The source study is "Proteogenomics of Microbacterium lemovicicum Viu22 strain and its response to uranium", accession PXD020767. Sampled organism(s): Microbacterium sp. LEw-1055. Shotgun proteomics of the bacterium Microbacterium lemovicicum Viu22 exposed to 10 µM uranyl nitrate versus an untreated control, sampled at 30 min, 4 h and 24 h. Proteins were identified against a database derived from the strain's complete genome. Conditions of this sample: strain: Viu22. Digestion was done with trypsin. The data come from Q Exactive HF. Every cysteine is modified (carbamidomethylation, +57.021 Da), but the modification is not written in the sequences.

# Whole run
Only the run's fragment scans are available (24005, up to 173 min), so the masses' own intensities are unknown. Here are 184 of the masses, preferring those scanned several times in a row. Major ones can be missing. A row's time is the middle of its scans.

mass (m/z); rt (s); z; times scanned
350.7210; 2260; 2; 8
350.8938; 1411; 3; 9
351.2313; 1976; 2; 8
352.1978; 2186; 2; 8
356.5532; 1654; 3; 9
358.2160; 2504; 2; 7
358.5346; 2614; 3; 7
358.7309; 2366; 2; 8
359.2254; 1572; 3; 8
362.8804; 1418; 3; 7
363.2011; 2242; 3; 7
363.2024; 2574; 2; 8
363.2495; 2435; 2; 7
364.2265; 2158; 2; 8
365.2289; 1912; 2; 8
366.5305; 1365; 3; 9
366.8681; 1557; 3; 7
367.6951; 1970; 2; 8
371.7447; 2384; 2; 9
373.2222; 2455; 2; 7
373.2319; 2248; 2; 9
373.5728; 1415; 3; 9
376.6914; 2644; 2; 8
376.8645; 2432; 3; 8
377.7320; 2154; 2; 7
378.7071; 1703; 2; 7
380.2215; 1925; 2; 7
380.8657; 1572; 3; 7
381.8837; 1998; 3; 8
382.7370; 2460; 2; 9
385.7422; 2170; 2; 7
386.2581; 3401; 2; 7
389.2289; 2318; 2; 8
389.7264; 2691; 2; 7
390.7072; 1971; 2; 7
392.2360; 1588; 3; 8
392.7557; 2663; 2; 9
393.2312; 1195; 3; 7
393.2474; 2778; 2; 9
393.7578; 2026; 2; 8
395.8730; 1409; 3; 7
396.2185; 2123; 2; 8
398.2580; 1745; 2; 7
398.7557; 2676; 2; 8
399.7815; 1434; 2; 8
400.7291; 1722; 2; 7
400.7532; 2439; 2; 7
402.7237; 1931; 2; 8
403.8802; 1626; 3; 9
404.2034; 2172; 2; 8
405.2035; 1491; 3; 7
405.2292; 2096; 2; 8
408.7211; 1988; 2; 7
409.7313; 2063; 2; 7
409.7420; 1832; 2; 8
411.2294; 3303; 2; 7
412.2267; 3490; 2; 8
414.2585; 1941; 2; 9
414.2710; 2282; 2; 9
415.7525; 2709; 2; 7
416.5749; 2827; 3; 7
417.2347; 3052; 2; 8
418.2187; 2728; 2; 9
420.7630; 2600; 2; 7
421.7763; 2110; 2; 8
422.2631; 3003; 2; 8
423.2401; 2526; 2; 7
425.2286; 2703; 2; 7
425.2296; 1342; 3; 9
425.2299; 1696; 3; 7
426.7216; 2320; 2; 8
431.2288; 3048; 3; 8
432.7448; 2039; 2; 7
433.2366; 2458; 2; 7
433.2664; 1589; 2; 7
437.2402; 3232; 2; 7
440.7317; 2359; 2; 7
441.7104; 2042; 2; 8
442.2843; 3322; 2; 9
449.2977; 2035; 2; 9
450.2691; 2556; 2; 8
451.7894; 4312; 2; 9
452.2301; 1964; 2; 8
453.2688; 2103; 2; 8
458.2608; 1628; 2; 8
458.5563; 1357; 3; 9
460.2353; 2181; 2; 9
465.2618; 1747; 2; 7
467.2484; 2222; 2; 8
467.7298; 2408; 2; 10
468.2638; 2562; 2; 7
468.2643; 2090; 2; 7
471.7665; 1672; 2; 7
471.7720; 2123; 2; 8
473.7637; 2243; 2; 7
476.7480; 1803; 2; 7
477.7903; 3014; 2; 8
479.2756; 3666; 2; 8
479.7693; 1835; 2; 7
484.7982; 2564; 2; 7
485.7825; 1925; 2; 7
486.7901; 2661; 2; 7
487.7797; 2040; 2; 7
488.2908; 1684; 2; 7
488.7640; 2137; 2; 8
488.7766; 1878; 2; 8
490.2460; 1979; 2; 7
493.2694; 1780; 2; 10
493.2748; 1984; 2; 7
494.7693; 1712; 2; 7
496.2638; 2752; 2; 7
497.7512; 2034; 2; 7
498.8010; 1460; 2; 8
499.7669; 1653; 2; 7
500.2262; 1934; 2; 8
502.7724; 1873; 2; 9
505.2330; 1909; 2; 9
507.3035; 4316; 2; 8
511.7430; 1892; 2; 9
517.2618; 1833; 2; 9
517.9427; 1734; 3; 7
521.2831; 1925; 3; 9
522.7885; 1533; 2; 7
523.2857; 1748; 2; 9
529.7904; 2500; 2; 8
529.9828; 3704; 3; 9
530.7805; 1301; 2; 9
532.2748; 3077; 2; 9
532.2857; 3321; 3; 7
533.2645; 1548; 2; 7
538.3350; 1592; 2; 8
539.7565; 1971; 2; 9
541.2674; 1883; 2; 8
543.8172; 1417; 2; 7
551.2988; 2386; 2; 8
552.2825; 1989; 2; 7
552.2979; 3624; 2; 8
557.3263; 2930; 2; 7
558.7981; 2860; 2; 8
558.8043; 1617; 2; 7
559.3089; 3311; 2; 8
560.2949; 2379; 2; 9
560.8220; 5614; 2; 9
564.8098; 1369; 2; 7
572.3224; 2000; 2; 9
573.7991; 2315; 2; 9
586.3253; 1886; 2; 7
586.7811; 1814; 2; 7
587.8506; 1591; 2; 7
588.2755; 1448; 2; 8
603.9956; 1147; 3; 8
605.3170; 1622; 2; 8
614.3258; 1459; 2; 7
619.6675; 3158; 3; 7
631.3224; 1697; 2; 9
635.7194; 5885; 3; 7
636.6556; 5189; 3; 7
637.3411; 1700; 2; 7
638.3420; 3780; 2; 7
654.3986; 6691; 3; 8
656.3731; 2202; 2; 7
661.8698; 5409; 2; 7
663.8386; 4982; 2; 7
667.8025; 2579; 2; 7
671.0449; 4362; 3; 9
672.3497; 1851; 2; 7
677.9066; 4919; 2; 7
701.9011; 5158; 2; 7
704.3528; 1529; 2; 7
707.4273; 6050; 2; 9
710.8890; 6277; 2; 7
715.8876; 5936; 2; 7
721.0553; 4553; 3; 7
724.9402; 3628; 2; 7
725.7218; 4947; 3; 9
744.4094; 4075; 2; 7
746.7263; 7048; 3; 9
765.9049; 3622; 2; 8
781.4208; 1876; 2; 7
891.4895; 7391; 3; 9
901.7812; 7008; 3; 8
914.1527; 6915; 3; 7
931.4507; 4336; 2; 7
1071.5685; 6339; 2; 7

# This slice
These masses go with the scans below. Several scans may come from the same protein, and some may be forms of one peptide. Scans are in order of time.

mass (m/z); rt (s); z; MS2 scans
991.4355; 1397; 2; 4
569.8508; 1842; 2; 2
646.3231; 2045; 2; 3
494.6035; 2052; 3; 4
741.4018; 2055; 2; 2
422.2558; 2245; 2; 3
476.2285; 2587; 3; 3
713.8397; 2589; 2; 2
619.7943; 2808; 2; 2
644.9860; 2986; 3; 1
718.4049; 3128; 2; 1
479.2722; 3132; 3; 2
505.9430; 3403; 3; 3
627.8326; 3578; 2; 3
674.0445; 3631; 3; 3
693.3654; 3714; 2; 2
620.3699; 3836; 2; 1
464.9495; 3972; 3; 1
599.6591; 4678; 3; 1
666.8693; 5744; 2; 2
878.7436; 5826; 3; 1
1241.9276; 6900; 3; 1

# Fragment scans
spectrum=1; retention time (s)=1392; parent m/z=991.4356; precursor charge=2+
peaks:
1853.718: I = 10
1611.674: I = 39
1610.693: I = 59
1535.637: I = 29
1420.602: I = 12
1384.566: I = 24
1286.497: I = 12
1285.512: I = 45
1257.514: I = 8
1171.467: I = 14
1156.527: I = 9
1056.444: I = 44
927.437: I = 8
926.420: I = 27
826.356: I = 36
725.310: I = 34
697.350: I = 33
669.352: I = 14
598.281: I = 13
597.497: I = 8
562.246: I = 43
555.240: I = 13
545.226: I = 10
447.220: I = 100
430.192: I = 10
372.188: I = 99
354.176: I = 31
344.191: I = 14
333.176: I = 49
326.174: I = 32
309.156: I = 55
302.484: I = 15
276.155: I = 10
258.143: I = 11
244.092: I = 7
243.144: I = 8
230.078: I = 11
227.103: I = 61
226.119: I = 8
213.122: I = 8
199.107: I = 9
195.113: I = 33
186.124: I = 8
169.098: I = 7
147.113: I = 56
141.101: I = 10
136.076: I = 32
Explained peaks: immonium Y = 136.076, y1 = 147.113, b2-17 = 169.098, b2 = 186.124, internal EP-28 = 199.107, b3-17 = 226.119, internal EP = 227.103, internal ND = 230.078, b3 = 243.144, internal GGE = 244.092, y2-18 = 258.143, y2 = 276.155, y3 = 333.176, a4 = 344.191, b4-18 = 354.176, b4 = 372.188, y4-17 = 430.192, y4 = 447.220, y5-17 = 545.226, internal PEVND = 555.240, y5 = 562.246, b6 = 598.281, a7 = 669.352, b7 = 697.350, y6 = 725.310, y7 = 826.356, b9 = 926.420, y9 = 1056.444, y10 = 1171.467, y11 = 1285.512, y12 = 1384.566, b13 = 1420.602, b14 = 1535.637, y14 = 1610.693
Best match: KGGEPEVNDTETYDNGEK [99%]

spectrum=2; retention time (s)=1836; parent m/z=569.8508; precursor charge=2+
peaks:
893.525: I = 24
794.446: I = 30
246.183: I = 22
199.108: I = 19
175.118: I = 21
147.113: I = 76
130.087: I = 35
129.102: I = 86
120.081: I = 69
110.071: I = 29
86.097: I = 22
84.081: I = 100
Explained peaks: immonium K-17 = 84.081, immonium L/I = 86.097, y1-18 = 129.102, y1-17 = 130.087, y1 = 147.113, y2 = 246.183, b8 = 794.446, b9 = 893.525
Best match: VAERIPAGVVK [90%]

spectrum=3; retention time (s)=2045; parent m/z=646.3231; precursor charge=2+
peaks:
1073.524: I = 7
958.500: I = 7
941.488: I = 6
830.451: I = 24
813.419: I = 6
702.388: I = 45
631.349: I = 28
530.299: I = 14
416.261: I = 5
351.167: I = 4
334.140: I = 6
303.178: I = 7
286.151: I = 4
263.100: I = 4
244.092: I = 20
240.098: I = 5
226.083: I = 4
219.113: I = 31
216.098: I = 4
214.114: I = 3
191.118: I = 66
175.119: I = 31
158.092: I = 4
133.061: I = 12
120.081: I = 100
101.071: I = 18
Explained peaks: immonium Q = 101.071, immonium F = 120.081, y1-17 = 158.092, y1 = 175.119, a2 = 191.118, internal TN = 216.098, b2 = 219.113, internal DQ = 244.092, internal FD = 263.100, y2-17 = 286.151, y2 = 303.178, b3 = 334.140, y3 = 416.261, y4 = 530.299, y5 = 631.349, y6 = 702.388, y7-17 = 813.419, y7 = 830.451, y8-17 = 941.488, y8 = 958.500, y9 = 1073.524
Best match: AFDQQATNLQR [99%]

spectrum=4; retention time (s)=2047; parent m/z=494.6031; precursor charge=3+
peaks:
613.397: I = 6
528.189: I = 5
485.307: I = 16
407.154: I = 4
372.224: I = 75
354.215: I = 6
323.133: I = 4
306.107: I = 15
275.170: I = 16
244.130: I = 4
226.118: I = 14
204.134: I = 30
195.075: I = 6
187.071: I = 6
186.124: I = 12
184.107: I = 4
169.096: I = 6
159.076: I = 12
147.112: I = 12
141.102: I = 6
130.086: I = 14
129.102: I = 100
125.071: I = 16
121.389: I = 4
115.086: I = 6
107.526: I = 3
Explained peaks: y1-18 = 129.102, y1-17 = 130.086, internal PA-28 = 141.102, y1 = 147.112, internal TG = 159.076, internal PA = 169.096, a2 = 184.107, y2-18 = 186.124, internal GE = 187.071, b2-17 = 195.075, y2 = 204.134, internal PQ = 226.118, y3 = 275.170, b3-17 = 323.133, y4-18 = 354.215, y4 = 372.224, y5 = 485.307, y6 = 613.397
Best match: NPQTGEEIKIPAGK [90%]

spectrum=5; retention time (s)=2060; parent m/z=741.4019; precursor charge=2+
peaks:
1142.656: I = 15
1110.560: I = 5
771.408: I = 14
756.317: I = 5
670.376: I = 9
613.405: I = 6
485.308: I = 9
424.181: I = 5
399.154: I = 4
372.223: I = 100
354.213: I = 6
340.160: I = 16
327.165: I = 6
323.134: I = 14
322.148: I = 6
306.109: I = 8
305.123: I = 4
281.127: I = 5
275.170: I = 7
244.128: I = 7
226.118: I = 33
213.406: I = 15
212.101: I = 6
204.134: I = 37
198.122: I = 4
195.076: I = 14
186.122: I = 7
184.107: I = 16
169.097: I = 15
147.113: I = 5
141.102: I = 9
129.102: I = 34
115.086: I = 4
Same neutral mass as scan 4, at another charge and at about the same time. Shared peaks include that scan's y1, y2, y3, y4, y5 and y6.
Explained peaks: y1-18 = 129.102, internal PA-28 = 141.102, y1 = 147.113, internal PA = 169.097, a2 = 184.107, y2-18 = 186.122, b2-17 = 195.076, internal PQ-28 = 198.122, y2 = 204.134, b2 = 212.101, internal PQ = 226.118, y3 = 275.170, b3-18 = 322.148, b3-17 = 323.134, internal PQT = 327.165, b3 = 340.160, y4-18 = 354.213, y4 = 372.223, b4-17 = 424.181, y5 = 485.308, y6 = 613.405, b7 = 756.317, b10 = 1110.560, y11 = 1142.656
Best match: NPQTGEEIKIPAGK [99%]

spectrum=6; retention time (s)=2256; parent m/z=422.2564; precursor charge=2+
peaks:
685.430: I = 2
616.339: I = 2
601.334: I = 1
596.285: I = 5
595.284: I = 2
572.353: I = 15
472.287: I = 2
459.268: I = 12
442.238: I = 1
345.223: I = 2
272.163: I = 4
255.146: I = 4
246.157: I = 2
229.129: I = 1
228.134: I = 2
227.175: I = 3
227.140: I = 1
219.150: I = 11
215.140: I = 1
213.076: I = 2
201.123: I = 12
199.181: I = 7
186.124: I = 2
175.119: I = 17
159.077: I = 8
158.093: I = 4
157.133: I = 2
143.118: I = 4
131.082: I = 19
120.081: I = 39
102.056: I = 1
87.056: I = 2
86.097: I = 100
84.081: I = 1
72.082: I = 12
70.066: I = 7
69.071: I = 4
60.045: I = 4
Explained peaks: a1 = 60.045, immonium V = 72.082, immonium L/I = 86.097, immonium N = 87.056, a2 = 131.082, y1-17 = 158.093, b2 = 159.077, y1 = 175.119, internal IL-28 = 199.181, internal IL = 227.175, internal LN = 228.134, y2-17 = 229.129, y2 = 246.157, b3 = 272.163, y3 = 345.223, y4-17 = 442.238, y4 = 459.268, y5 = 572.353, y6 = 685.430
Best match: SAILNVAR [99%]
From: Alpha-1,4 glucan phosphorylase (DC432_02100, A0A2T7WWS5, Microbacterium testaceum)

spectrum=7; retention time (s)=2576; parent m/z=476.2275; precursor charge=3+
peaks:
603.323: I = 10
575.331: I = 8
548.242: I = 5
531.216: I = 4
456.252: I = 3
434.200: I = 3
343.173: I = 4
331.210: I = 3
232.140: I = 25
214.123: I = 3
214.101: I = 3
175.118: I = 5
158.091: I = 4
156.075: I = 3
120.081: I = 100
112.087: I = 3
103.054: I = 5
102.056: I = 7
Explained peaks: immonium E = 102.056, immonium R-17 = 112.087, immonium F = 120.081, y1-17 = 158.091, y1 = 175.118, y2 = 232.140, b3 = 343.173, y4 = 434.200, b4 = 456.252, y5-17 = 531.216, y5 = 548.242, a5 = 575.331, b5 = 603.323
Best match: GREIFFENSDGR [99%]

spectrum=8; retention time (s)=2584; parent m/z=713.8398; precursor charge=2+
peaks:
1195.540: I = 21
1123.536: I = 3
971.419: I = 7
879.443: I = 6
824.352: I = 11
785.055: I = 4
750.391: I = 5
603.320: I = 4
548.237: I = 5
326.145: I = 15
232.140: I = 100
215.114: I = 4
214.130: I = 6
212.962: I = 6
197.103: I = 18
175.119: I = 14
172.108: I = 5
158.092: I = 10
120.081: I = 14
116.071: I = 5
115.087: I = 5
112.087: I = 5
Same neutral mass as scan 7, in a different charge state and at about the same time. Shared peaks include that scan's b5, y1, y2 and y5.
Explained peaks: immonium R-17 = 112.087, immonium F = 120.081, y1-17 = 158.092, y1 = 175.119, b2-17 = 197.103, b2 = 214.130, y2-17 = 215.114, y2 = 232.140, b3-17 = 326.145, y5 = 548.237, b5 = 603.320, b6 = 750.391, y7 = 824.352, b7 = 879.443, y8 = 971.419, b10 = 1195.540
Best match: GREIFFENSDGR [99%]

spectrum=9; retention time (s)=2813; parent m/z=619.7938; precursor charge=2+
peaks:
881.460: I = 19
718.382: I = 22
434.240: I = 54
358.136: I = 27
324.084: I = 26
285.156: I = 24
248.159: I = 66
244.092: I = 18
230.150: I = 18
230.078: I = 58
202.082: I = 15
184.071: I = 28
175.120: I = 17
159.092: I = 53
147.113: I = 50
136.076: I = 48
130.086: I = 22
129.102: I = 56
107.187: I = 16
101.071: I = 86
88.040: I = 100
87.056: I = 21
Explained peaks: a1 = 87.056, immonium D = 88.040, immonium Q = 101.071, y1-18 = 129.102, y1-17 = 130.086, immonium Y = 136.076, y1 = 147.113, immonium W = 159.092, a2 = 202.082, b2 = 230.078, y2-18 = 230.150, internal DQ = 244.092, y2 = 248.159, internal VNA = 285.156, b3 = 358.136, y3 = 434.240, y6 = 718.382, y7 = 881.460
Best match: NDQYVNAWTK [99%]

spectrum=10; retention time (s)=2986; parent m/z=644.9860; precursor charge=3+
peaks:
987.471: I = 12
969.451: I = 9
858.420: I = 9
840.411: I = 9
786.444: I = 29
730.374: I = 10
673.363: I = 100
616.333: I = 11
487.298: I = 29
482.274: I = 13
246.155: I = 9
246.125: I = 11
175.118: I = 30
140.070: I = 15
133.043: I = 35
Explained peaks: immonium C(cam) = 133.043, y1 = 175.118, y2 = 246.155, b4-18 = 482.274, y4 = 487.298, y5 = 616.333, y6 = 673.363, b6 = 730.374, y7 = 786.444, b7-18 = 840.411, b8 = 987.471
Best match: ETLRTEQECLGELQAR [99%]

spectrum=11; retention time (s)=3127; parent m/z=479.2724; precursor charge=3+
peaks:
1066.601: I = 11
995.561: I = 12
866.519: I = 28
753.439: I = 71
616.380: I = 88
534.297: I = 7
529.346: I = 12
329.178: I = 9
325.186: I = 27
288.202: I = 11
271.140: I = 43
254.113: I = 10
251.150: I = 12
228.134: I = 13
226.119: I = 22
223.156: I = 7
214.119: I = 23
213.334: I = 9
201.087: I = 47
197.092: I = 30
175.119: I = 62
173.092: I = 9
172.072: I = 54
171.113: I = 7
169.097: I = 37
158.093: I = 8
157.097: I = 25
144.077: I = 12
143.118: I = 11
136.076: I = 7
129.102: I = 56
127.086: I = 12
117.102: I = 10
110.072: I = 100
Explained peaks: immonium H = 110.072, internal GV-28 = 129.102, internal VA-28 = 143.118, internal NG-28 = 144.077, internal GV = 157.097, y1-17 = 158.093, internal VA = 171.113, internal NG = 172.072, internal AE-28 = 173.092, y1 = 175.119, b2-17 = 197.092, internal AE = 201.087, b2 = 214.119, internal LH-28 = 223.156, internal GVA = 228.134, internal LH = 251.150, b3-17 = 254.113, b3 = 271.140, y2 = 288.202, y4 = 529.346, y5 = 616.380, y6 = 753.439, y7 = 866.519, y8 = 995.561, y9 = 1066.601
Best match: VNGVAELHSQLLR [99%]
From: Alpha-1,4 glucan phosphorylase (DC432_02100, A0A2T7WWS5, Microbacterium testaceum)

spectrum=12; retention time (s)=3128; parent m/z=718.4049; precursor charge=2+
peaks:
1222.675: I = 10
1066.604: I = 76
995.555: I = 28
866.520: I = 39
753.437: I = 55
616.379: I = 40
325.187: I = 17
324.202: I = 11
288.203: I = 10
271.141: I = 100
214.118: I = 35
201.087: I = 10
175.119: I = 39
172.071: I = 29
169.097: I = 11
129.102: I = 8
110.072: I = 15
Same neutral mass as scan 11, in a different charge state and at about the same time. Shared peaks include scan 11's b3, y1, y2, y5, y6, y7, y8 and y9.
Explained peaks: immonium H = 110.072, internal NG = 172.071, y1 = 175.119, internal AE = 201.087, b2 = 214.118, b3 = 271.141, y2 = 288.203, y5 = 616.379, y6 = 753.437, y7 = 866.520, y8 = 995.555, y9 = 1066.604, y11 = 1222.675
Best match: VNGVAELHSQLLR [99%]
From: Alpha-1,4 glucan phosphorylase (DC432_02100, A0A2T7WWS5, Microbacterium testaceum)

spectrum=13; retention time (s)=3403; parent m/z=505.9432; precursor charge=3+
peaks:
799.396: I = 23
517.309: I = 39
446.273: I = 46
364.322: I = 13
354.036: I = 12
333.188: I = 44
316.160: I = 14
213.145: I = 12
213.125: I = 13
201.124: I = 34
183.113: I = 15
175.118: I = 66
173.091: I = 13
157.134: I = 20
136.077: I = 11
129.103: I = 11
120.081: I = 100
Explained peaks: internal TA = 173.091, y1 = 175.118, a2 = 201.124, y3-17 = 316.160, y3 = 333.188, y4 = 446.273, y5 = 517.309, b7 = 799.396
Best match: LDAERVDVTALASR [90%]

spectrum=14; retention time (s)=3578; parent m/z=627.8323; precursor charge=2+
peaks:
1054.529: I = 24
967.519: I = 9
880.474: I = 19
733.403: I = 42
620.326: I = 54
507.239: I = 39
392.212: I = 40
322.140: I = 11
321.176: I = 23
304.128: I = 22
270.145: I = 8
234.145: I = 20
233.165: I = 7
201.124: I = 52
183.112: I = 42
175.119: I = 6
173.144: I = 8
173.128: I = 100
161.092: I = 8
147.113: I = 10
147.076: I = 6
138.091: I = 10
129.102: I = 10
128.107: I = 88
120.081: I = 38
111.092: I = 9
Explained peaks: immonium F = 120.081, y1-18 = 129.102, y1 = 147.113, a2 = 173.128, b2-18 = 183.112, b2 = 201.124, y2 = 234.145, b3-18 = 270.145, internal SSF-18 = 304.128, y3 = 321.176, internal SSF = 322.140, y4 = 392.212, y5 = 507.239, y6 = 620.326, y7 = 733.403, y8 = 880.474, y9 = 967.519, y10 = 1054.529
Best match: VTSSFILDASSK [99%]

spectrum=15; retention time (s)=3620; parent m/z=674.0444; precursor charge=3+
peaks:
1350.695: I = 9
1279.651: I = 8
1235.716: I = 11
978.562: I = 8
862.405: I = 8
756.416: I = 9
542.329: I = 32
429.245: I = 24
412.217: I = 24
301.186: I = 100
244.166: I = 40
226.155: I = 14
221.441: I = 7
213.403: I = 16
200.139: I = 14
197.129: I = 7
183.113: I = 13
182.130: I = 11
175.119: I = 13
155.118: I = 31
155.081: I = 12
Explained peaks: internal GP = 155.081, b2-18 = 182.130, b2-17 = 183.113, internal PV = 197.129, b2 = 200.139, y2-18 = 226.155, y2 = 244.166, y3 = 301.186, y4-17 = 412.217, y4 = 429.245, y5 = 542.329, y7 = 756.416
Best match: KAADDAGRPVAVLVDLQGPK [90%]

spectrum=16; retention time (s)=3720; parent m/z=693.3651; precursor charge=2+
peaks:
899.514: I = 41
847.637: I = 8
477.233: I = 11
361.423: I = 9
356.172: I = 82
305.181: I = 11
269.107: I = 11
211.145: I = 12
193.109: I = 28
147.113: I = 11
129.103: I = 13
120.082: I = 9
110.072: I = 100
Explained peaks: immonium H = 110.072, immonium F = 120.082, y1-18 = 129.103, y1 = 147.113, internal PL = 211.145, internal HM = 269.107, y3 = 305.181, b3 = 356.172, y5 = 477.233, y9 = 899.514
Best match: FAHMPLVLGDGTK [90%]

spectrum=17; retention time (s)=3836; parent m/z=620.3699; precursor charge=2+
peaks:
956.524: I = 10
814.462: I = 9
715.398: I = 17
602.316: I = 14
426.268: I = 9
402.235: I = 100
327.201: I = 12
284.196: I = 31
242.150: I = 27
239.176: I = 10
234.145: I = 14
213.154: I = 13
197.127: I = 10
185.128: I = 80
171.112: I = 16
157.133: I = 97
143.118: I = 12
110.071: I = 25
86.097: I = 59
Explained peaks: immonium L/I = 86.097, internal VA-28 = 143.118, a2 = 157.133, internal VA = 171.112, b2 = 185.128, y2 = 234.145, internal VAA = 242.150, b3 = 284.196, y4 = 402.235, b5 = 426.268, y6 = 602.316, y7 = 715.398, y8 = 814.462, y10 = 956.524
Best match: ALVAAVLAEPASK [99%]

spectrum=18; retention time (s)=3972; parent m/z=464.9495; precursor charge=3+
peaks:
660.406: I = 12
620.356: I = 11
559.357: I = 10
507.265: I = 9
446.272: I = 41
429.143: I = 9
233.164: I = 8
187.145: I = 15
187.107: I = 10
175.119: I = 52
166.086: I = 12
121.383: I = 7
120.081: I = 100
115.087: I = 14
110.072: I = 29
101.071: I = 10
Explained peaks: immonium Q = 101.071, immonium H = 110.072, y1 = 175.119, y4 = 446.272, b5 = 507.265, y5 = 559.357, b6 = 620.356, y6 = 660.406
Best match: GIHQALITLTAVR [99%]

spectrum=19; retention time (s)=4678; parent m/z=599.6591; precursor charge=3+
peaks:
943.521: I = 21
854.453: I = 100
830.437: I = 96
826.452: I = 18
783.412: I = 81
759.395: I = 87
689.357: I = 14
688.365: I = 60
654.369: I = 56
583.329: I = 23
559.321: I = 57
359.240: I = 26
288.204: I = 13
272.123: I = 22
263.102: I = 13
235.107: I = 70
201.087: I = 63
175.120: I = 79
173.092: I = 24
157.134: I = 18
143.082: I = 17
Explained peaks: internal AA = 143.082, internal AE-28 = 173.092, y1 = 175.120, internal AE = 201.087, internal AAE = 272.123, y2 = 288.204, y3 = 359.240, y5 = 559.321, b6 = 583.329, b7 = 654.369, y6 = 688.365, y7 = 759.395, b8 = 783.412, a9 = 826.452, y8 = 830.437, b9 = 854.453, y9 = 943.521
Best match: LRGNAAAEAIAAEAEALR [99%]

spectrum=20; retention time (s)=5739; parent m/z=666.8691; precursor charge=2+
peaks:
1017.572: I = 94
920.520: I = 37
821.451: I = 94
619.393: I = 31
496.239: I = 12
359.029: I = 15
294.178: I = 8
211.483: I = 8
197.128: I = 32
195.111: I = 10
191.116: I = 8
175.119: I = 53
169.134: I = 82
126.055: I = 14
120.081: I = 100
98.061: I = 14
Explained peaks: immonium F = 120.081, internal PV-28 = 169.134, y1 = 175.119, a2 = 191.116, internal PP = 195.111, internal PV = 197.128, internal PPV = 294.178, internal PPVSD = 496.239, y5 = 619.393, y7 = 821.451, y8 = 920.520, y9 = 1017.572
Best match: FAPPVSDFALLR [90%]

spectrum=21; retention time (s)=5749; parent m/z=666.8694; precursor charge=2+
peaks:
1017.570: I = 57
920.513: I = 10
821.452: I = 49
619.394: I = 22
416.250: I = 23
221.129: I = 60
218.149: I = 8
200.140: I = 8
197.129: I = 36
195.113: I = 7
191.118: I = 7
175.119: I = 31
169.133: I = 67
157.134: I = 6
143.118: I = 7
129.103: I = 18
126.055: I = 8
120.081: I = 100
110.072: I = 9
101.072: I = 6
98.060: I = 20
Same precursor as scan 20 and at about the same time. Recurring here: that scan's y1, y5, y7, y8 and y9.
Explained peaks: immonium F = 120.081, internal PV-28 = 169.133, y1 = 175.119, a2 = 191.118, internal PP = 195.113, internal PV = 197.129, y5 = 619.394, y7 = 821.452, y8 = 920.513, y9 = 1017.570
Best match: FAPPVSDFALLR [90%]

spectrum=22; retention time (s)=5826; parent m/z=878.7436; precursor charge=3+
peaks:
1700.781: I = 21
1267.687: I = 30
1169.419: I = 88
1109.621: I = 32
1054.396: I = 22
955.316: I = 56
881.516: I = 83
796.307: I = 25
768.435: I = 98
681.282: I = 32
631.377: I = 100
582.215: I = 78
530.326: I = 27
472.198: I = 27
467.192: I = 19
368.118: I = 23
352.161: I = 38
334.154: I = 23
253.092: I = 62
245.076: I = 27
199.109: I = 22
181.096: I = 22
Explained peaks: internal PT-18 = 181.096, internal PT = 199.109, internal DE = 245.076, internal HD = 253.092, b3-18 = 334.154, b3 = 352.161, internal HDD = 368.118, b4 = 467.192, y4 = 530.326, b5 = 582.215, y5 = 631.377, b6 = 681.282, y6 = 768.435, b7 = 796.307, y7 = 881.516, b9 = 1054.396, y9 = 1109.621, b10 = 1169.419, y11 = 1267.687
Best match: DVHDDVDEEDPTSADILHTILER [99%]

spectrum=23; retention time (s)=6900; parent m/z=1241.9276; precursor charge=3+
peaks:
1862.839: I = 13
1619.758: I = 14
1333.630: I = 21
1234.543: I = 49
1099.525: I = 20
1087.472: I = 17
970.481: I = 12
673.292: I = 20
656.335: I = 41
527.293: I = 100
Explained peaks: y5 = 527.293, y6 = 656.335, b6 = 673.292, b9 = 970.481, y10 = 1087.472, b10 = 1099.525, y11 = 1234.543, y12 = 1333.630, b17 = 1862.839
Best match: TREGNDLIAEMEEAGVFDKTALVFGQMDEPPGTR [90%]

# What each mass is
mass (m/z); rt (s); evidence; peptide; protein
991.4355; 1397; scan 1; KGGEPEVNDTETYDNGEK; -
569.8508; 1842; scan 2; VAERIPAGVVK; -
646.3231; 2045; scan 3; AFDQQATNLQR; -
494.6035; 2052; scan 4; NPQTGEEIKIPAGK; -
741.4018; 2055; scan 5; NPQTGEEIKIPAGK; -
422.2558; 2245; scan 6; SAILNVAR; Alpha-1,4 glucan phosphorylase (A0A2T7WWS5)
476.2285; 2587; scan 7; GREIFFENSDGR; -
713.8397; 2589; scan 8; GREIFFENSDGR; -
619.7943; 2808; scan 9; NDQYVNAWTK; -
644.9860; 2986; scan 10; ETLRTEQECLGELQAR; -
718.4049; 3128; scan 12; VNGVAELHSQLLR; Alpha-1,4 glucan phosphorylase (A0A2T7WWS5)
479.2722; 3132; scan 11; VNGVAELHSQLLR; Alpha-1,4 glucan phosphorylase (A0A2T7WWS5)
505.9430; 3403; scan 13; LDAERVDVTALASR; -
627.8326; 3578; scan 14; VTSSFILDASSK; -
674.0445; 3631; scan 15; KAADDAGRPVAVLVDLQGPK; -
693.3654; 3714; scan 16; FAHMPLVLGDGTK; -
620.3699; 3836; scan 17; ALVAAVLAEPASK; -
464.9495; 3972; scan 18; GIHQALITLTAVR; -
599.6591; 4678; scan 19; LRGNAAAEAIAAEAEALR; -
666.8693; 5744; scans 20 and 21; FAPPVSDFALLR; -
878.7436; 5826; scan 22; DVHDDVDEEDPTSADILHTILER; -
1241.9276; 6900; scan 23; TREGNDLIAEMEEAGVFDKTALVFGQMDEPPGTR; -

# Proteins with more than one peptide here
- Scans 6, 11 and 12: 2 peptides of Alpha-1,4 glucan phosphorylase (DC432_02100, A0A2T7WWS5, Microbacterium testaceum). These scans cover residues 450-462 and 800-807 of its 831 residues.